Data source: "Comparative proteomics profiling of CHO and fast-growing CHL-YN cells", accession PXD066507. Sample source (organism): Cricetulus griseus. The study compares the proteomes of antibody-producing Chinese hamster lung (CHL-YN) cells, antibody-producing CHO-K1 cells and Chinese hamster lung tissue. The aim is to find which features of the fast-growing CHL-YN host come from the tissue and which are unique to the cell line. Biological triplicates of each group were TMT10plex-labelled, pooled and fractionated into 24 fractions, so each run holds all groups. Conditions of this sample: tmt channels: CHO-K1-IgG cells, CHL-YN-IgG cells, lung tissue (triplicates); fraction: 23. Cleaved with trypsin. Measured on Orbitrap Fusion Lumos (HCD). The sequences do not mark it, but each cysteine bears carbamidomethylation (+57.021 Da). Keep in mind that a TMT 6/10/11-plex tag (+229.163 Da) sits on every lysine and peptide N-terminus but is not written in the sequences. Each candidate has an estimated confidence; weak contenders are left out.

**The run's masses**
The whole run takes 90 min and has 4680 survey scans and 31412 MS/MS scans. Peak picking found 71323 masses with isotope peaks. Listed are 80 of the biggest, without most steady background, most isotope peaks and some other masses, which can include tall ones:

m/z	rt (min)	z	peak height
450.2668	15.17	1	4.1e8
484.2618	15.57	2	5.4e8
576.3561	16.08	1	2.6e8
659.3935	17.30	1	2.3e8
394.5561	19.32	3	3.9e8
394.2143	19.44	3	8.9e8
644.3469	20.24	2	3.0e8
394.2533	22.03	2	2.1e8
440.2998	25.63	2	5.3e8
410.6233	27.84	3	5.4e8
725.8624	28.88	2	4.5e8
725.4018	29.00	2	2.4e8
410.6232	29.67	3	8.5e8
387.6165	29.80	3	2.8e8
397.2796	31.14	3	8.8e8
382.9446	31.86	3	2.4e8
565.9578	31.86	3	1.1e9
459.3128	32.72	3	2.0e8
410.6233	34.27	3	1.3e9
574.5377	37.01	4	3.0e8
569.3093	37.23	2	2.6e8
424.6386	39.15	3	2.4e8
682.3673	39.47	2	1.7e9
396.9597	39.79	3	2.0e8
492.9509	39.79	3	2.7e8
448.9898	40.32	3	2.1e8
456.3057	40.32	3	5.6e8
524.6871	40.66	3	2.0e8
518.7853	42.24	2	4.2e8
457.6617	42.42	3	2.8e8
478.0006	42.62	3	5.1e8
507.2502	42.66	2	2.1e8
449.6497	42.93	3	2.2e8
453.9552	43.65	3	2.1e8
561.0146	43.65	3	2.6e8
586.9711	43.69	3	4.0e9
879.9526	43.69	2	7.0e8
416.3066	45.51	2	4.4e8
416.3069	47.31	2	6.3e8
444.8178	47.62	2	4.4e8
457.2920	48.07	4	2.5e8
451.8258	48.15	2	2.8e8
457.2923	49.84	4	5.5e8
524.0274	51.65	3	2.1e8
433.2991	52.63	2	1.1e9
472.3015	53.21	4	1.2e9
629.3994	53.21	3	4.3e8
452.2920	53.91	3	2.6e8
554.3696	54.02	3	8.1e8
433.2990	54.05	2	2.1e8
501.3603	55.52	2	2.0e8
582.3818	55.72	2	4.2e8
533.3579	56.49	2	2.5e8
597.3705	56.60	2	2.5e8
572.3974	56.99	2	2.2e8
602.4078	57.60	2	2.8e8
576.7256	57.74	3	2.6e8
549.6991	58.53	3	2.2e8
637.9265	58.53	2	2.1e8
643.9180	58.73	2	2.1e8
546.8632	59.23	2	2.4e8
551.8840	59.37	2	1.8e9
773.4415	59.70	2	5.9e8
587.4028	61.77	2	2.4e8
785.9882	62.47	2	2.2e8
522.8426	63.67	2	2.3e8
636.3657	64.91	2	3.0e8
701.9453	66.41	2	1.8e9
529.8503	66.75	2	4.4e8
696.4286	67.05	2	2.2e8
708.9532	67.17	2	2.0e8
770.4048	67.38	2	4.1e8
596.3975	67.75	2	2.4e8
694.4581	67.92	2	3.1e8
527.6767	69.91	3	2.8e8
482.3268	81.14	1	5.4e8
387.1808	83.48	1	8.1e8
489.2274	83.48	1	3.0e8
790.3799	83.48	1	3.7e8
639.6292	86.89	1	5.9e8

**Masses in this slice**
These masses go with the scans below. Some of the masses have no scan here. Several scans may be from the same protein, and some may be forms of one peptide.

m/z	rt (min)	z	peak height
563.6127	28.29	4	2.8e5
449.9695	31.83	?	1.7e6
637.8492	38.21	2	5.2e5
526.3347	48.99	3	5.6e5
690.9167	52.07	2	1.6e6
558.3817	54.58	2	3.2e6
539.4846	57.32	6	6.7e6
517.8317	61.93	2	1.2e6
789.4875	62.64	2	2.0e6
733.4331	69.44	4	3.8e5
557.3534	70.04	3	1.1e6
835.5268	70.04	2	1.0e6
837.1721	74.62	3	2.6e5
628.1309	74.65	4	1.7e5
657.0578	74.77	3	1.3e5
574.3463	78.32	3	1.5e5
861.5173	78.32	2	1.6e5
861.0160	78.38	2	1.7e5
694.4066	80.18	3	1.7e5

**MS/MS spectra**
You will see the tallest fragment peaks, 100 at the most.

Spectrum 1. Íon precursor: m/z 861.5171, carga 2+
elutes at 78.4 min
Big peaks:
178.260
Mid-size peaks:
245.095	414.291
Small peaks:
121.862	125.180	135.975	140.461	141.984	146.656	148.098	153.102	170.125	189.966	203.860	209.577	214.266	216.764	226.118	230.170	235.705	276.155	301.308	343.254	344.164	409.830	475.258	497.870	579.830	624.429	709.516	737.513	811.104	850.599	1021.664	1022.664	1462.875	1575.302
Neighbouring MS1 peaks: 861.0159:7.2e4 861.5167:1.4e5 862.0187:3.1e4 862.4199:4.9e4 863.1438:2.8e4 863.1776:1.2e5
Marked peaks: 475.258 = y4+, 343.254 = b1+ +L, 414.291 = b2+ +A, 624.429 = b4+ +PL, 737.513 = b5+ +L, 850.599 = b6+ +L, 1021.664 = b8+ +GN, 709.516 = a5+, 230.170 = whole tag, 1022.664 = b8+ M+1
Shortlist:
1. LAPLLLGNPQPM[+15.9949]VL picked at isotope +1: high
2. LAPLLLGNPQP[+15.9949]MVL picked at isotope +1: very low
Same sequence; the site is what is uncertain.
Source protein: Anaphase-promoting complex subunit 1 (Anapc1, A0A8C2N0R8)

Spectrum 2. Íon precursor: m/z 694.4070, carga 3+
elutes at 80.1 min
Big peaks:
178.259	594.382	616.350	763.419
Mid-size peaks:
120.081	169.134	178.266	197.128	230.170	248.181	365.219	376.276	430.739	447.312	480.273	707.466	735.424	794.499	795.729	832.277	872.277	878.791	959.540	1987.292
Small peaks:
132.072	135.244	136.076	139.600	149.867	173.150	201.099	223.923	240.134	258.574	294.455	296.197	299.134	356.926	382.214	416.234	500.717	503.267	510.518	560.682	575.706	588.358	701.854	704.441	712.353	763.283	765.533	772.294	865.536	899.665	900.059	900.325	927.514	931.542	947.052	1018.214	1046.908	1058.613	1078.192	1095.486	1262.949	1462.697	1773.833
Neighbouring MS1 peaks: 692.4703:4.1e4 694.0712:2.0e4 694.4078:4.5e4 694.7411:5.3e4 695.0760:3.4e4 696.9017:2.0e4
Marked peaks: 376.276 = y1+ +K, 447.312 = y2+ +A, 594.382 = y3+ +F, 707.466 = y4+ +I, 794.499 = y5+ +S, 865.536 = y6+ +A, 416.234 = b2+ +AD, 503.267 = b3+ +S, 616.350 = b4+ +L, 763.419 = b5+ +F, 959.540 = b7+ +PV, 1058.613 = b8+ +V, 588.358 = a4+, 735.424 = a5+, 931.542 = a7+, 169.134 = internal PV-CO, 197.128 = internal PV, 296.197 = internal PVV, 120.081 = immonium F, 230.170 = whole tag
Shortlist:
1. ADSLFPVVSAASIFAK: very high
Source protein: Ribonuclease (Rnaseh2a, G3HCX0)

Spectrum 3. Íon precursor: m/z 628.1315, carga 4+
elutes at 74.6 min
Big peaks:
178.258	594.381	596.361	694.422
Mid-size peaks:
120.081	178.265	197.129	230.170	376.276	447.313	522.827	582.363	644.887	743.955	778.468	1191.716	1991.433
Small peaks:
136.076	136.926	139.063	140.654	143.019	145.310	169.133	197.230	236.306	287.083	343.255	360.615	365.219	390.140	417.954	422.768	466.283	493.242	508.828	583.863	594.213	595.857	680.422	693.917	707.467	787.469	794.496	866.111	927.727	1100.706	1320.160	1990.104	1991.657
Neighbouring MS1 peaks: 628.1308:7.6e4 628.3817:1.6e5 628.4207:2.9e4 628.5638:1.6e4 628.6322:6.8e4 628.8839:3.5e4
Relative to scan 2, this peptide measures about 428.30 Da heavier. The peaks in common include scan 2's y1+, y2+, y3+, y4+ and y5+. Shifted by that mass: that scan's b5+ to 1191.716 (b7+ here).
Marked peaks: 376.276 = y1+ +K, 447.313 = y2+ +A, 594.381 = y3+ +F, 707.467 = y4+ +I, 794.496 = y5+ +S, 422.768 = b4++, 466.283 = b5++ +S, 522.827 = b6++ +L, 1191.716 = b7+ +F, 596.361 = b7++, 644.887 = b8++ +P, 694.422 = b9++ +V, 743.955 = b10++ +V, 787.469 = b11++ +S, 778.468 = b11-H2O++, 169.133 = internal PV-CO, 197.129 = internal PV, 120.081 = immonium F, 230.170 = whole tag
Shortlist:
1. AKADSLFPVVSAASIFAK: very high
Source protein: Ribonuclease (Rnaseh2a, G3HCX0)

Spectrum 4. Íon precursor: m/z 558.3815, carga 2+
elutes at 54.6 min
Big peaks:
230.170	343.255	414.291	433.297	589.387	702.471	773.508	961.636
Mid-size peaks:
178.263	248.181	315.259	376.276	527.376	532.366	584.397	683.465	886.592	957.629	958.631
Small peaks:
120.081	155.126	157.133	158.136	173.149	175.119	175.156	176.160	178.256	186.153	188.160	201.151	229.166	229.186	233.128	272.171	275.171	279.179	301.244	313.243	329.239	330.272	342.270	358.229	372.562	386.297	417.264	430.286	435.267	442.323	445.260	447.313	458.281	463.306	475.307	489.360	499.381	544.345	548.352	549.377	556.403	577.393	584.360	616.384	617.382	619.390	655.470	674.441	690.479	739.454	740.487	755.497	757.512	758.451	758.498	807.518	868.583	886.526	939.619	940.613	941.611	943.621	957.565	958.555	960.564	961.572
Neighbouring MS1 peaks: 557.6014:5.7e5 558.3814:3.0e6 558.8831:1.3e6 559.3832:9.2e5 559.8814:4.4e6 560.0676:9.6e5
Marked peaks: 376.276 = y1+ +K, 433.297 = y2+ +G, 532.366 = y3+ +V, 589.387 = y4+ +G, 702.471 = y5+ +L, 773.508 = y6+ +A, 343.255 = b1+ +L, 414.291 = b2+ +A, 527.376 = b3+ +L, 584.397 = b4+ +G, 683.465 = b5+ +V, 740.487 = b6+ +G, 315.259 = a1+, 386.297 = a2+, 499.381 = a3+, 556.403 = a4+, 655.470 = a5+, 549.377 = precursor-H2O++, 230.170 = whole tag
Shortlist:
1. LALGVGK: very high
Source protein: NIF3-like protein 1 (Nif3l1, G3HUK8)

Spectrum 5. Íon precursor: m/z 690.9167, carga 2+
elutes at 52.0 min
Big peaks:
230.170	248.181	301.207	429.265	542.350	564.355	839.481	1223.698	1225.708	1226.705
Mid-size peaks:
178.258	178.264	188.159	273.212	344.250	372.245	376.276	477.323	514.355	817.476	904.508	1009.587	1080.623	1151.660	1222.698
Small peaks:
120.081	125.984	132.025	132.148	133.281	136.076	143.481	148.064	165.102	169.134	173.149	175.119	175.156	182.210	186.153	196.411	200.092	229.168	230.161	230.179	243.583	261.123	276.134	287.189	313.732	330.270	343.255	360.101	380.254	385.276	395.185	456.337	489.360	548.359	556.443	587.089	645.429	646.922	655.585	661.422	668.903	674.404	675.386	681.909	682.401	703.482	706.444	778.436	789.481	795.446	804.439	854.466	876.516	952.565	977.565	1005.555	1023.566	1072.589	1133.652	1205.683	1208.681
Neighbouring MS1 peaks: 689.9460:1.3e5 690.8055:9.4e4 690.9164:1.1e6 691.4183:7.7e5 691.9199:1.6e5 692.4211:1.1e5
Marked peaks: 376.276 = y1+ +K, 477.323 = y2+ +T, 564.355 = y3+ +S, 839.481 = y5+ +FQ, 952.565 = y6+ +I, 1009.587 = y7+ +G, 1080.623 = y8+ +A, 301.207 = b1+ +A, 372.245 = b2+ +A, 429.265 = b3+ +G, 542.350 = b4+ +I, 817.476 = b6+ +FQ, 904.508 = b7+ +S, 1005.555 = b8+ +T, 674.404 = y4-H2O+, 675.386 = y4-NH3+, 273.212 = a1+, 344.250 = a2+, 514.355 = a4+, 789.481 = a6+, 876.516 = a7+, 977.565 = a8+, 681.909 = precursor-H2O++, 682.401 = precursor-NH3++, 276.134 = internal FQ, 120.081 = immonium F, 230.170 = whole tag
Shortlist:
1. AAGIFQSTK: very high
Source protein: Cytochrome c oxidase subunit 6C (LOC103161269, A0A8C2LBE9)

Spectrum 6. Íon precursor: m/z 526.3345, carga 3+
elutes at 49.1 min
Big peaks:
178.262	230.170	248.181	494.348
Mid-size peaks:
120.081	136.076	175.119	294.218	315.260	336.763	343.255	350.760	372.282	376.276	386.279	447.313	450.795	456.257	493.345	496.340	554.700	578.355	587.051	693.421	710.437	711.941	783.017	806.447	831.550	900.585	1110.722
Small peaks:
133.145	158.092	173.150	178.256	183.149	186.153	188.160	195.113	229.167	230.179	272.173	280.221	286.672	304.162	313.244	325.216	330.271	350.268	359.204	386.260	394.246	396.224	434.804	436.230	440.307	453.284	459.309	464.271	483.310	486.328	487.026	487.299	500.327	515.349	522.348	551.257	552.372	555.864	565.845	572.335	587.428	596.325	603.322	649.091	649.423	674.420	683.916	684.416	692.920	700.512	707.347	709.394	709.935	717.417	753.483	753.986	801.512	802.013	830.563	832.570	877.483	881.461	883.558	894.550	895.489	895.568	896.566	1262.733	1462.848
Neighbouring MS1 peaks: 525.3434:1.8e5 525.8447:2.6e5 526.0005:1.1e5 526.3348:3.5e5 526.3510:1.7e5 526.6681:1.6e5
Marked peaks: 376.276 = y1+ +K, 447.313 = y2+ +A, 578.355 = y3+ +M, 709.394 = y4+ +M, 806.447 = y5+ +P, 877.483 = y6+ +A, 587.428 = b1+ +K, 294.218 = b1++, 700.512 = b2+ +I, 350.760 = b2++, 386.279 = b3++ +A, 434.804 = b4++ +P, 500.327 = b5++ +M, 565.845 = b6++ +M, 230.170 = whole tag
Shortlist:
1. KIAPMMAK: very high
Source protein: Elongin-A (Rpl11, A0A8C2MP66)

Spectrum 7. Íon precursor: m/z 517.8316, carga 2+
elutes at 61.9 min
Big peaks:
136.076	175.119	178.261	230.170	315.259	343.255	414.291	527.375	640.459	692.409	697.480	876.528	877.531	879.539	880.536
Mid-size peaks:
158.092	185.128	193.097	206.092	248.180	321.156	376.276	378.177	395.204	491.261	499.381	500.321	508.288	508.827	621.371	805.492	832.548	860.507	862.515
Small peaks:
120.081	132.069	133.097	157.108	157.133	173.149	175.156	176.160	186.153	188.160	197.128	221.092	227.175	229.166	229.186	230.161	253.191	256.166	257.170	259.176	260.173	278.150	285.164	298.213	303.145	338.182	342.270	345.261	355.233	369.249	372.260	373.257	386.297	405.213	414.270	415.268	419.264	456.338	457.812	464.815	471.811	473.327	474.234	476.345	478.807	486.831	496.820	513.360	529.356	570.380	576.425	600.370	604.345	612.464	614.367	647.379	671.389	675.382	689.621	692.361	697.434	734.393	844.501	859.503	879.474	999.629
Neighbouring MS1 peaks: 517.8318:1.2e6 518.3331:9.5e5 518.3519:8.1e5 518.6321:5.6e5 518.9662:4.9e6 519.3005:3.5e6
Marked peaks: 175.119 = y1+ +R, 338.182 = y2+ +Y, 395.204 = y3+ +G, 508.288 = y4+ +L, 621.371 = y5+ +I, 692.409 = y6+ +A, 343.255 = b1+ +I, 414.291 = b2+ +A, 527.375 = b3+ +I, 640.459 = b4+ +L, 697.480 = b5+ +G, 157.108 = y1-H2O+, 158.092 = y1-NH3+, 321.156 = y2-NH3+, 378.177 = y3-NH3+, 491.261 = y4-NH3+, 604.345 = y5-NH3+, 675.382 = y6-NH3+, 315.259 = a1+, 386.297 = a2+, 499.381 = a3+, 612.464 = a4+, 508.827 = precursor-H2O++, 157.133 = internal AI-CO, 185.128 = internal AI, 193.097 = internal GY-CO, 221.092 = internal GY, 227.175 = internal IL, 298.213 = internal AIL, 355.233 = internal AILG, 136.076 = immonium Y, 230.170 = whole tag
Shortlist:
1. IAILGYR: high
2. LAILGYR: very low
Mass alone cannot separate the I and L versions.
Source protein: GTP-binding protein Rheb (Rheb, A0A3L7H8L8)

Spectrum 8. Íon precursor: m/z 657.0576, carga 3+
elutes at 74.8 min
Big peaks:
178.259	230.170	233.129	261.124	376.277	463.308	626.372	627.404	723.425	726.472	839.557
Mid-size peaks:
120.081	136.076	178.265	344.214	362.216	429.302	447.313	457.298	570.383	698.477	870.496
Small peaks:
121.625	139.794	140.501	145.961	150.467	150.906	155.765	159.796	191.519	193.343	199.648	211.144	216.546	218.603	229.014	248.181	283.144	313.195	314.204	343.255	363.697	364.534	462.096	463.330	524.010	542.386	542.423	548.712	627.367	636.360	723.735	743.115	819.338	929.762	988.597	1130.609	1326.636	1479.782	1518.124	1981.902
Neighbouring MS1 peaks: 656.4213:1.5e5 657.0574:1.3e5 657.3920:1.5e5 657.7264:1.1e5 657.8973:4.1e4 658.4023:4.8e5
Marked peaks: 376.277 = y1+ +K, 463.308 = y2+ +S, 626.372 = y3+ +Y, 723.425 = y4+ +P, 362.216 = y4++, 870.496 = y5+ +F, 1130.609 = y7+ +PY, 344.214 = b1+ +N, 457.298 = b2+ +I, 570.383 = b3+ +I, 627.404 = b4+ +G, 726.472 = b5+ +V, 839.557 = b6+ +I, 429.302 = a2+, 542.386 = a3+, 698.477 = a5+, 211.144 = internal IP, 233.129 = internal PY-CO, 261.124 = internal PY, 120.081 = immonium F, 136.076 = immonium Y, 230.170 = whole tag
Shortlist:
1. NIIGVIPYFPYSK: very high
Source protein: Phosphoribosyl pyrophosphate synthetase-associated protein 1 (Prpsap1, A0A8C2QCU3)

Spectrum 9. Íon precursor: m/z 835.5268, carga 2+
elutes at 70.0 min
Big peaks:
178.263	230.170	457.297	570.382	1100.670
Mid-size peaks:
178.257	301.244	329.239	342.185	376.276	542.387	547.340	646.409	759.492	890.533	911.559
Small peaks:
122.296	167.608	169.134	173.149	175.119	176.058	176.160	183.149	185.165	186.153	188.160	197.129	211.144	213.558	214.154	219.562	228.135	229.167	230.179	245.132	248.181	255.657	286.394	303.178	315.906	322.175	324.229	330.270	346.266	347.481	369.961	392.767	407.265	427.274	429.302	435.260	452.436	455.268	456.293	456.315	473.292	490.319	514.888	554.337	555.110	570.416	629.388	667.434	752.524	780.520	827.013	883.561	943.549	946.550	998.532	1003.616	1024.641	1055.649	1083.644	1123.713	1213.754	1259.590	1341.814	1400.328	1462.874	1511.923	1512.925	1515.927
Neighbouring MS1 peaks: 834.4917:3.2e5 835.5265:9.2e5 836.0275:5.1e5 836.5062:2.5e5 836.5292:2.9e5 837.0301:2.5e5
Marked peaks: 376.276 = y1+ +K, 490.319 = y2+ +N, 547.340 = y3+ +G, 646.409 = y4+ +V, 759.492 = y5+ +L, 890.533 = y6+ +M, 1003.616 = y7+ +I, 1100.670 = y8+ +P, 1213.754 = y9+ +I, 1341.814 = y10+ +Q, 329.239 = b1+ +V, 457.297 = b2+ +Q, 570.382 = b3+ +I, 667.434 = b4+ +P, 780.520 = b5+ +I, 911.559 = b6+ +M, 1024.641 = b7+ +L, 1123.713 = b8+ +V, 473.292 = y2-NH3+, 629.388 = y4-NH3+, 1083.644 = y8-NH3+, 301.244 = a1+, 429.302 = a2+, 542.387 = a3+, 752.524 = a5+, 883.561 = a6+, 827.013 = precursor-NH3++, 183.149 = internal IP-CO, 211.144 = internal IP, 245.132 = internal IM, 324.229 = internal IPI, 342.185 = internal PIM, 455.268 = internal IPIM, 554.337 = internal PIMLV, 230.170 = whole tag
Shortlist:
1. VQIPIMLVGNK: very high
Source protein: GTP-binding protein Rheb (Rheb, A0A3L7H8L8)

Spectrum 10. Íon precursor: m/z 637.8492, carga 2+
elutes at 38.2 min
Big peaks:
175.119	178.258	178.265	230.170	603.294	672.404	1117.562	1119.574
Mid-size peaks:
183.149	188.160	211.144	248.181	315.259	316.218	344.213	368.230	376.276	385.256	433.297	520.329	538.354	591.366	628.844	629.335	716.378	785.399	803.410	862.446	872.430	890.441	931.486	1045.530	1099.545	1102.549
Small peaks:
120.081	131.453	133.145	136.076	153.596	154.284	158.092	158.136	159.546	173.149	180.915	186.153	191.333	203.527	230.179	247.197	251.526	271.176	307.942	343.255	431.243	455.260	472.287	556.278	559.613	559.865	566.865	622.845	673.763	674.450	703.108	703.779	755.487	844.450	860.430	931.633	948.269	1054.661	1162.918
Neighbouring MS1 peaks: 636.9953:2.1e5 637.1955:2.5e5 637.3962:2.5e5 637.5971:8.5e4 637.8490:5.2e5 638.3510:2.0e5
Marked peaks: 175.119 = y1+ +R, 385.256 = y3+ +PI, 472.287 = y4+ +S, 672.404 = y6+ +LS, 844.450 = y8+ +GD, 931.486 = y9+ +S, 344.213 = b1+ +N, 431.243 = b2+ +S, 603.294 = b4+ +GD, 716.378 = b5+ +L, 803.410 = b6+ +S, 890.441 = b7+ +S, 158.092 = y1-NH3+, 271.176 = y2-NH3+, 368.230 = y3-NH3+, 455.260 = y4-NH3+, 785.399 = b6-H2O+, 872.430 = b7-H2O+, 316.218 = a1+, 862.446 = a7+, 628.844 = precursor-H2O++, 629.335 = precursor-NH3++, 230.170 = whole tag
Shortlist:
1. NSGDLSSPIR: very high
Source protein: Scavenger receptor class F member 1 (Scarf1, A0A9J7JPL3)

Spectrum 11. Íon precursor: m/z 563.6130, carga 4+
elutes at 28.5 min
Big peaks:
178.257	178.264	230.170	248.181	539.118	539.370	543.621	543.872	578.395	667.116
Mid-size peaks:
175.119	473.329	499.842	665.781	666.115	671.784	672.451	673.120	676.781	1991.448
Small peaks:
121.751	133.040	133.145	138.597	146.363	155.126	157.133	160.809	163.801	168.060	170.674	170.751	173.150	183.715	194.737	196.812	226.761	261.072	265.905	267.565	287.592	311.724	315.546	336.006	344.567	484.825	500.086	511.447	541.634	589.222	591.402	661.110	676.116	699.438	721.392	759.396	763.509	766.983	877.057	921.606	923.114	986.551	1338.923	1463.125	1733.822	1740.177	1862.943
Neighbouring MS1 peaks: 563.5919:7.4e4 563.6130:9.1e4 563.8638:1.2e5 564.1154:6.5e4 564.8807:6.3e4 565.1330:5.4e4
Marked peaks: no ion series assigned
Shortlist: no confident match

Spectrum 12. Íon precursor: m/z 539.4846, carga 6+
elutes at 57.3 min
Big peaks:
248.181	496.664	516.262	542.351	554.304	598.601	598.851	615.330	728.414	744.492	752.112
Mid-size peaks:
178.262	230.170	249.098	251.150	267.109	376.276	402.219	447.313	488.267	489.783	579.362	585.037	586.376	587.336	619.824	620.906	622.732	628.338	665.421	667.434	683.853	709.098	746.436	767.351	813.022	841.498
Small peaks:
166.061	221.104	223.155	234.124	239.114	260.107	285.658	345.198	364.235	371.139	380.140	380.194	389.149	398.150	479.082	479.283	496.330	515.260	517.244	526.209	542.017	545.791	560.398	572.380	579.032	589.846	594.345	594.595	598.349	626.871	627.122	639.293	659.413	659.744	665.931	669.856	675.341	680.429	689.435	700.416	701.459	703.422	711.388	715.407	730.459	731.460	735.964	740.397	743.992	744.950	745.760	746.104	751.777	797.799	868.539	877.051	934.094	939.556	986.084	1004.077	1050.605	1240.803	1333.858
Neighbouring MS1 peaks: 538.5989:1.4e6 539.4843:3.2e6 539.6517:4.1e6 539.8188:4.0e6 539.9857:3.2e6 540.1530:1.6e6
Marked peaks: no ion series assigned
Shortlist: none found

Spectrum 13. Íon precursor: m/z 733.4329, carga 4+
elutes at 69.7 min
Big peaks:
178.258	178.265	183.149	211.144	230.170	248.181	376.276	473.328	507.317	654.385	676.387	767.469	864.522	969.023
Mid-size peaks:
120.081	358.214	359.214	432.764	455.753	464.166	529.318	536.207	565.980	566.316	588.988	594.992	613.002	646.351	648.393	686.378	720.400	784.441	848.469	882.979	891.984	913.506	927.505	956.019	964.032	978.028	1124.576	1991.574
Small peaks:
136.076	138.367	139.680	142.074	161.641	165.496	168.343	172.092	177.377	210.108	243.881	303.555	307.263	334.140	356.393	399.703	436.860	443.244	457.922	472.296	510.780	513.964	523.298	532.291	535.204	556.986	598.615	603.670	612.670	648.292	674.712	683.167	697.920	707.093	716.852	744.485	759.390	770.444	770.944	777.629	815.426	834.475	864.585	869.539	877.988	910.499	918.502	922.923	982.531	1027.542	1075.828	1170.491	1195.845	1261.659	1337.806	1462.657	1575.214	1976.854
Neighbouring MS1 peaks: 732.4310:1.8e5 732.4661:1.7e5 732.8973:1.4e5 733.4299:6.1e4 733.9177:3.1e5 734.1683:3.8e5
Marked peaks: no ion series assigned
Shortlist: no reliable match

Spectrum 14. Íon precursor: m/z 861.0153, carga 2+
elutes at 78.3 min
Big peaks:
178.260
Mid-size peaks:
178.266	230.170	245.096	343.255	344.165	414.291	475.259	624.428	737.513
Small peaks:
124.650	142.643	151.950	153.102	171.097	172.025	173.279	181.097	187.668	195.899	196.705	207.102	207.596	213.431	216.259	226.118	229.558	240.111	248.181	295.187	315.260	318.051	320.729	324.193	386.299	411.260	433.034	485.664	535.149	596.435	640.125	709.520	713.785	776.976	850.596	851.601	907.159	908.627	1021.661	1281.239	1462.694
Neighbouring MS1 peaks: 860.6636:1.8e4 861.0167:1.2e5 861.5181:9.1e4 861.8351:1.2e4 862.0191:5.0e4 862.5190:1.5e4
Marked peaks: 475.259 = y4+, 343.255 = b1+ +L, 414.291 = b2+ +A, 624.428 = b4+ +PL, 737.513 = b5+ +L, 850.596 = b6+ +L, 1021.661 = b8+ +GN, 411.260 = y4-CH4SO+, 315.260 = a1+, 386.299 = a2+, 596.435 = a4+, 709.520 = a5+, 344.165 = internal PM[+15.9949]V, 230.170 = whole tag
Shortlist:
1. LAPLLLGNPQPM[+15.9949]VL: very high
Source protein: Anaphase-promoting complex subunit 1 (Anapc1, A0A8C2N0R8)

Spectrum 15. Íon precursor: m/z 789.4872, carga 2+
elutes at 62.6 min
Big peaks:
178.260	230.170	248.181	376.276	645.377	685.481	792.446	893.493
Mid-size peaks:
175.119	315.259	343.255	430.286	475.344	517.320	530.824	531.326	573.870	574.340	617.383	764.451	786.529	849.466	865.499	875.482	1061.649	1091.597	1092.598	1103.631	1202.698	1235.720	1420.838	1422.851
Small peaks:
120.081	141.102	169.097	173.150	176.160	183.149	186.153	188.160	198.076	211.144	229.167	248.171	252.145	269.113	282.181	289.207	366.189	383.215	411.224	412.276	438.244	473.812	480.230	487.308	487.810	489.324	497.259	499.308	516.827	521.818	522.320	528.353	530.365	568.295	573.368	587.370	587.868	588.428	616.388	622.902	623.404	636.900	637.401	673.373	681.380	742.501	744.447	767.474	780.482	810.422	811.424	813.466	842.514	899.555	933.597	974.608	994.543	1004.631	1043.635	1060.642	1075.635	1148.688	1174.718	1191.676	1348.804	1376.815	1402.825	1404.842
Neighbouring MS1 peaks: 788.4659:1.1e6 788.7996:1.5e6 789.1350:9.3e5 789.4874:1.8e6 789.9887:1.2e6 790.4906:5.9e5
Marked peaks: 376.276 = y1+ +K, 475.344 = y2+ +V, 588.428 = y3+ +L, 685.481 = y4+ +P, 786.529 = y5+ +T, 933.597 = y6+ +F, 1004.631 = y7+ +A, 1061.649 = y8+ +G, 531.326 = y8++, 1148.688 = y9+ +S, 1235.720 = y10+ +S, 343.255 = b1+ +I, 430.286 = b2+ +S, 517.320 = b3+ +S, 574.340 = b4+ +G, 645.377 = b5+ +A, 792.446 = b6+ +F, 893.493 = b7+ +T, 1103.631 = b9+ +PL, 1202.698 = b10+ +V, 412.276 = b2-H2O+, 499.308 = b3-H2O+, 875.482 = b7-H2O+, 315.259 = a1+, 489.324 = a3+, 617.383 = a5+, 764.451 = a6+, 865.499 = a7+, 1075.635 = a9+, 780.482 = precursor-H2O++, 183.149 = internal PL-CO, 211.144 = internal PL, 120.081 = immonium F, 230.170 = whole tag
Shortlist:
1. ISSGAFTPLVK: very high
Source protein: Decorin (H671_1g2241, A0A061IKY1)

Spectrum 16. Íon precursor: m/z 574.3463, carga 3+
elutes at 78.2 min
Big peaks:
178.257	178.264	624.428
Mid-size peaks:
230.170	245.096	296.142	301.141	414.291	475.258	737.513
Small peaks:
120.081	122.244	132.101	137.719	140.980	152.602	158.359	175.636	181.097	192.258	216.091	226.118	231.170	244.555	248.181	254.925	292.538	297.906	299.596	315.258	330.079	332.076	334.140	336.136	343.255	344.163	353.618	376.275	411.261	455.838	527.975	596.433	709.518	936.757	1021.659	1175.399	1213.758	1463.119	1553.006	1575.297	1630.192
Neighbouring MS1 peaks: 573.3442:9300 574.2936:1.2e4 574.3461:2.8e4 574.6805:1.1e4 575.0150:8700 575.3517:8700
Same neutral mass as scan 14, in a different charge state and at about the same time. The peaks in common include that scan's b1+, b2+, b4+, b5+, b8+ and y4+.
Marked peaks: 132.101 = y1+ +L, 231.170 = y2+ +V, 475.258 = y4+ +PM[+15.9949], 343.255 = b1+ +L, 414.291 = b2+ +A, 624.428 = b4+ +PL, 737.513 = b5+ +L, 1021.659 = b8+ +LGN, 411.261 = y4-CH4SO+, 315.258 = a1+, 596.433 = a4+, 709.518 = a5+, 344.163 = internal PM[+15.9949]V, 230.170 = whole tag
Shortlist:
1. LAPLLLGNPQPM[+15.9949]VL: very high
Source protein: Anaphase-promoting complex subunit 1 (Anapc1, A0A8C2N0R8)

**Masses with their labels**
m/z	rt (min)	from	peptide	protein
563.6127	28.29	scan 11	unassigned	-
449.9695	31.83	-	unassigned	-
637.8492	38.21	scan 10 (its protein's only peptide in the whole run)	NSGDLSSPIR	Scarf1 (rests on one peptide)
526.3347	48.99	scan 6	KIAPMMAK	Rpl11
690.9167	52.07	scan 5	AAGIFQSTK	Cytochrome c oxidase subunit 6C (A0A8C2LBE9)
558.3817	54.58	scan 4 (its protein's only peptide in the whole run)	LALGVGK	Nif3l1 (rests on one peptide)
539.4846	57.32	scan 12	unassigned	-
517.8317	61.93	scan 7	IAILGYR	Rheb
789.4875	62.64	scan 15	ISSGAFTPLVK	Decorin (A0A061IKY1)
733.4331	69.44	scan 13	unassigned	-
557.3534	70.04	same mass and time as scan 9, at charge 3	VQIPIMLVGNK	Rheb
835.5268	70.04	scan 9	VQIPIMLVGNK	Rheb
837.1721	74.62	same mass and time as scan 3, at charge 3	AKADSLFPVVSAASIFAK	Rnaseh2a
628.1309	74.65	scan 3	AKADSLFPVVSAASIFAK	Rnaseh2a
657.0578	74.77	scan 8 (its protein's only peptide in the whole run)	NIIGVIPYFPYSK	Prpsap1 (rests on one peptide)
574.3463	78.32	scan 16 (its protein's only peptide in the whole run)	LAPLLLGNPQPM[+15.9949]VL	Anapc1 (rests on one peptide)
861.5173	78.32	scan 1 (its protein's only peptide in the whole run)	LAPLLLGNPQPM[+15.9949]VL picked at isotope +1 (site uncertain)	Anapc1 (rests on one peptide)
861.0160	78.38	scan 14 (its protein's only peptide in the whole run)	LAPLLLGNPQPM[+15.9949]VL	Anapc1 (rests on one peptide)
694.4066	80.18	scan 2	ADSLFPVVSAASIFAK	Rnaseh2a

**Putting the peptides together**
- Scans 2 and 3: 2 peptides of Ribonuclease (Rnaseh2a, G3HCX0). These scans cover residues 167-184 of its 312 residues.
- Scans 7 and 9: 2 peptides of GTP-binding protein Rheb (Rheb, A0A3L7H8L8). These scans cover residues 9-15 and 110-120 of its 184 residues.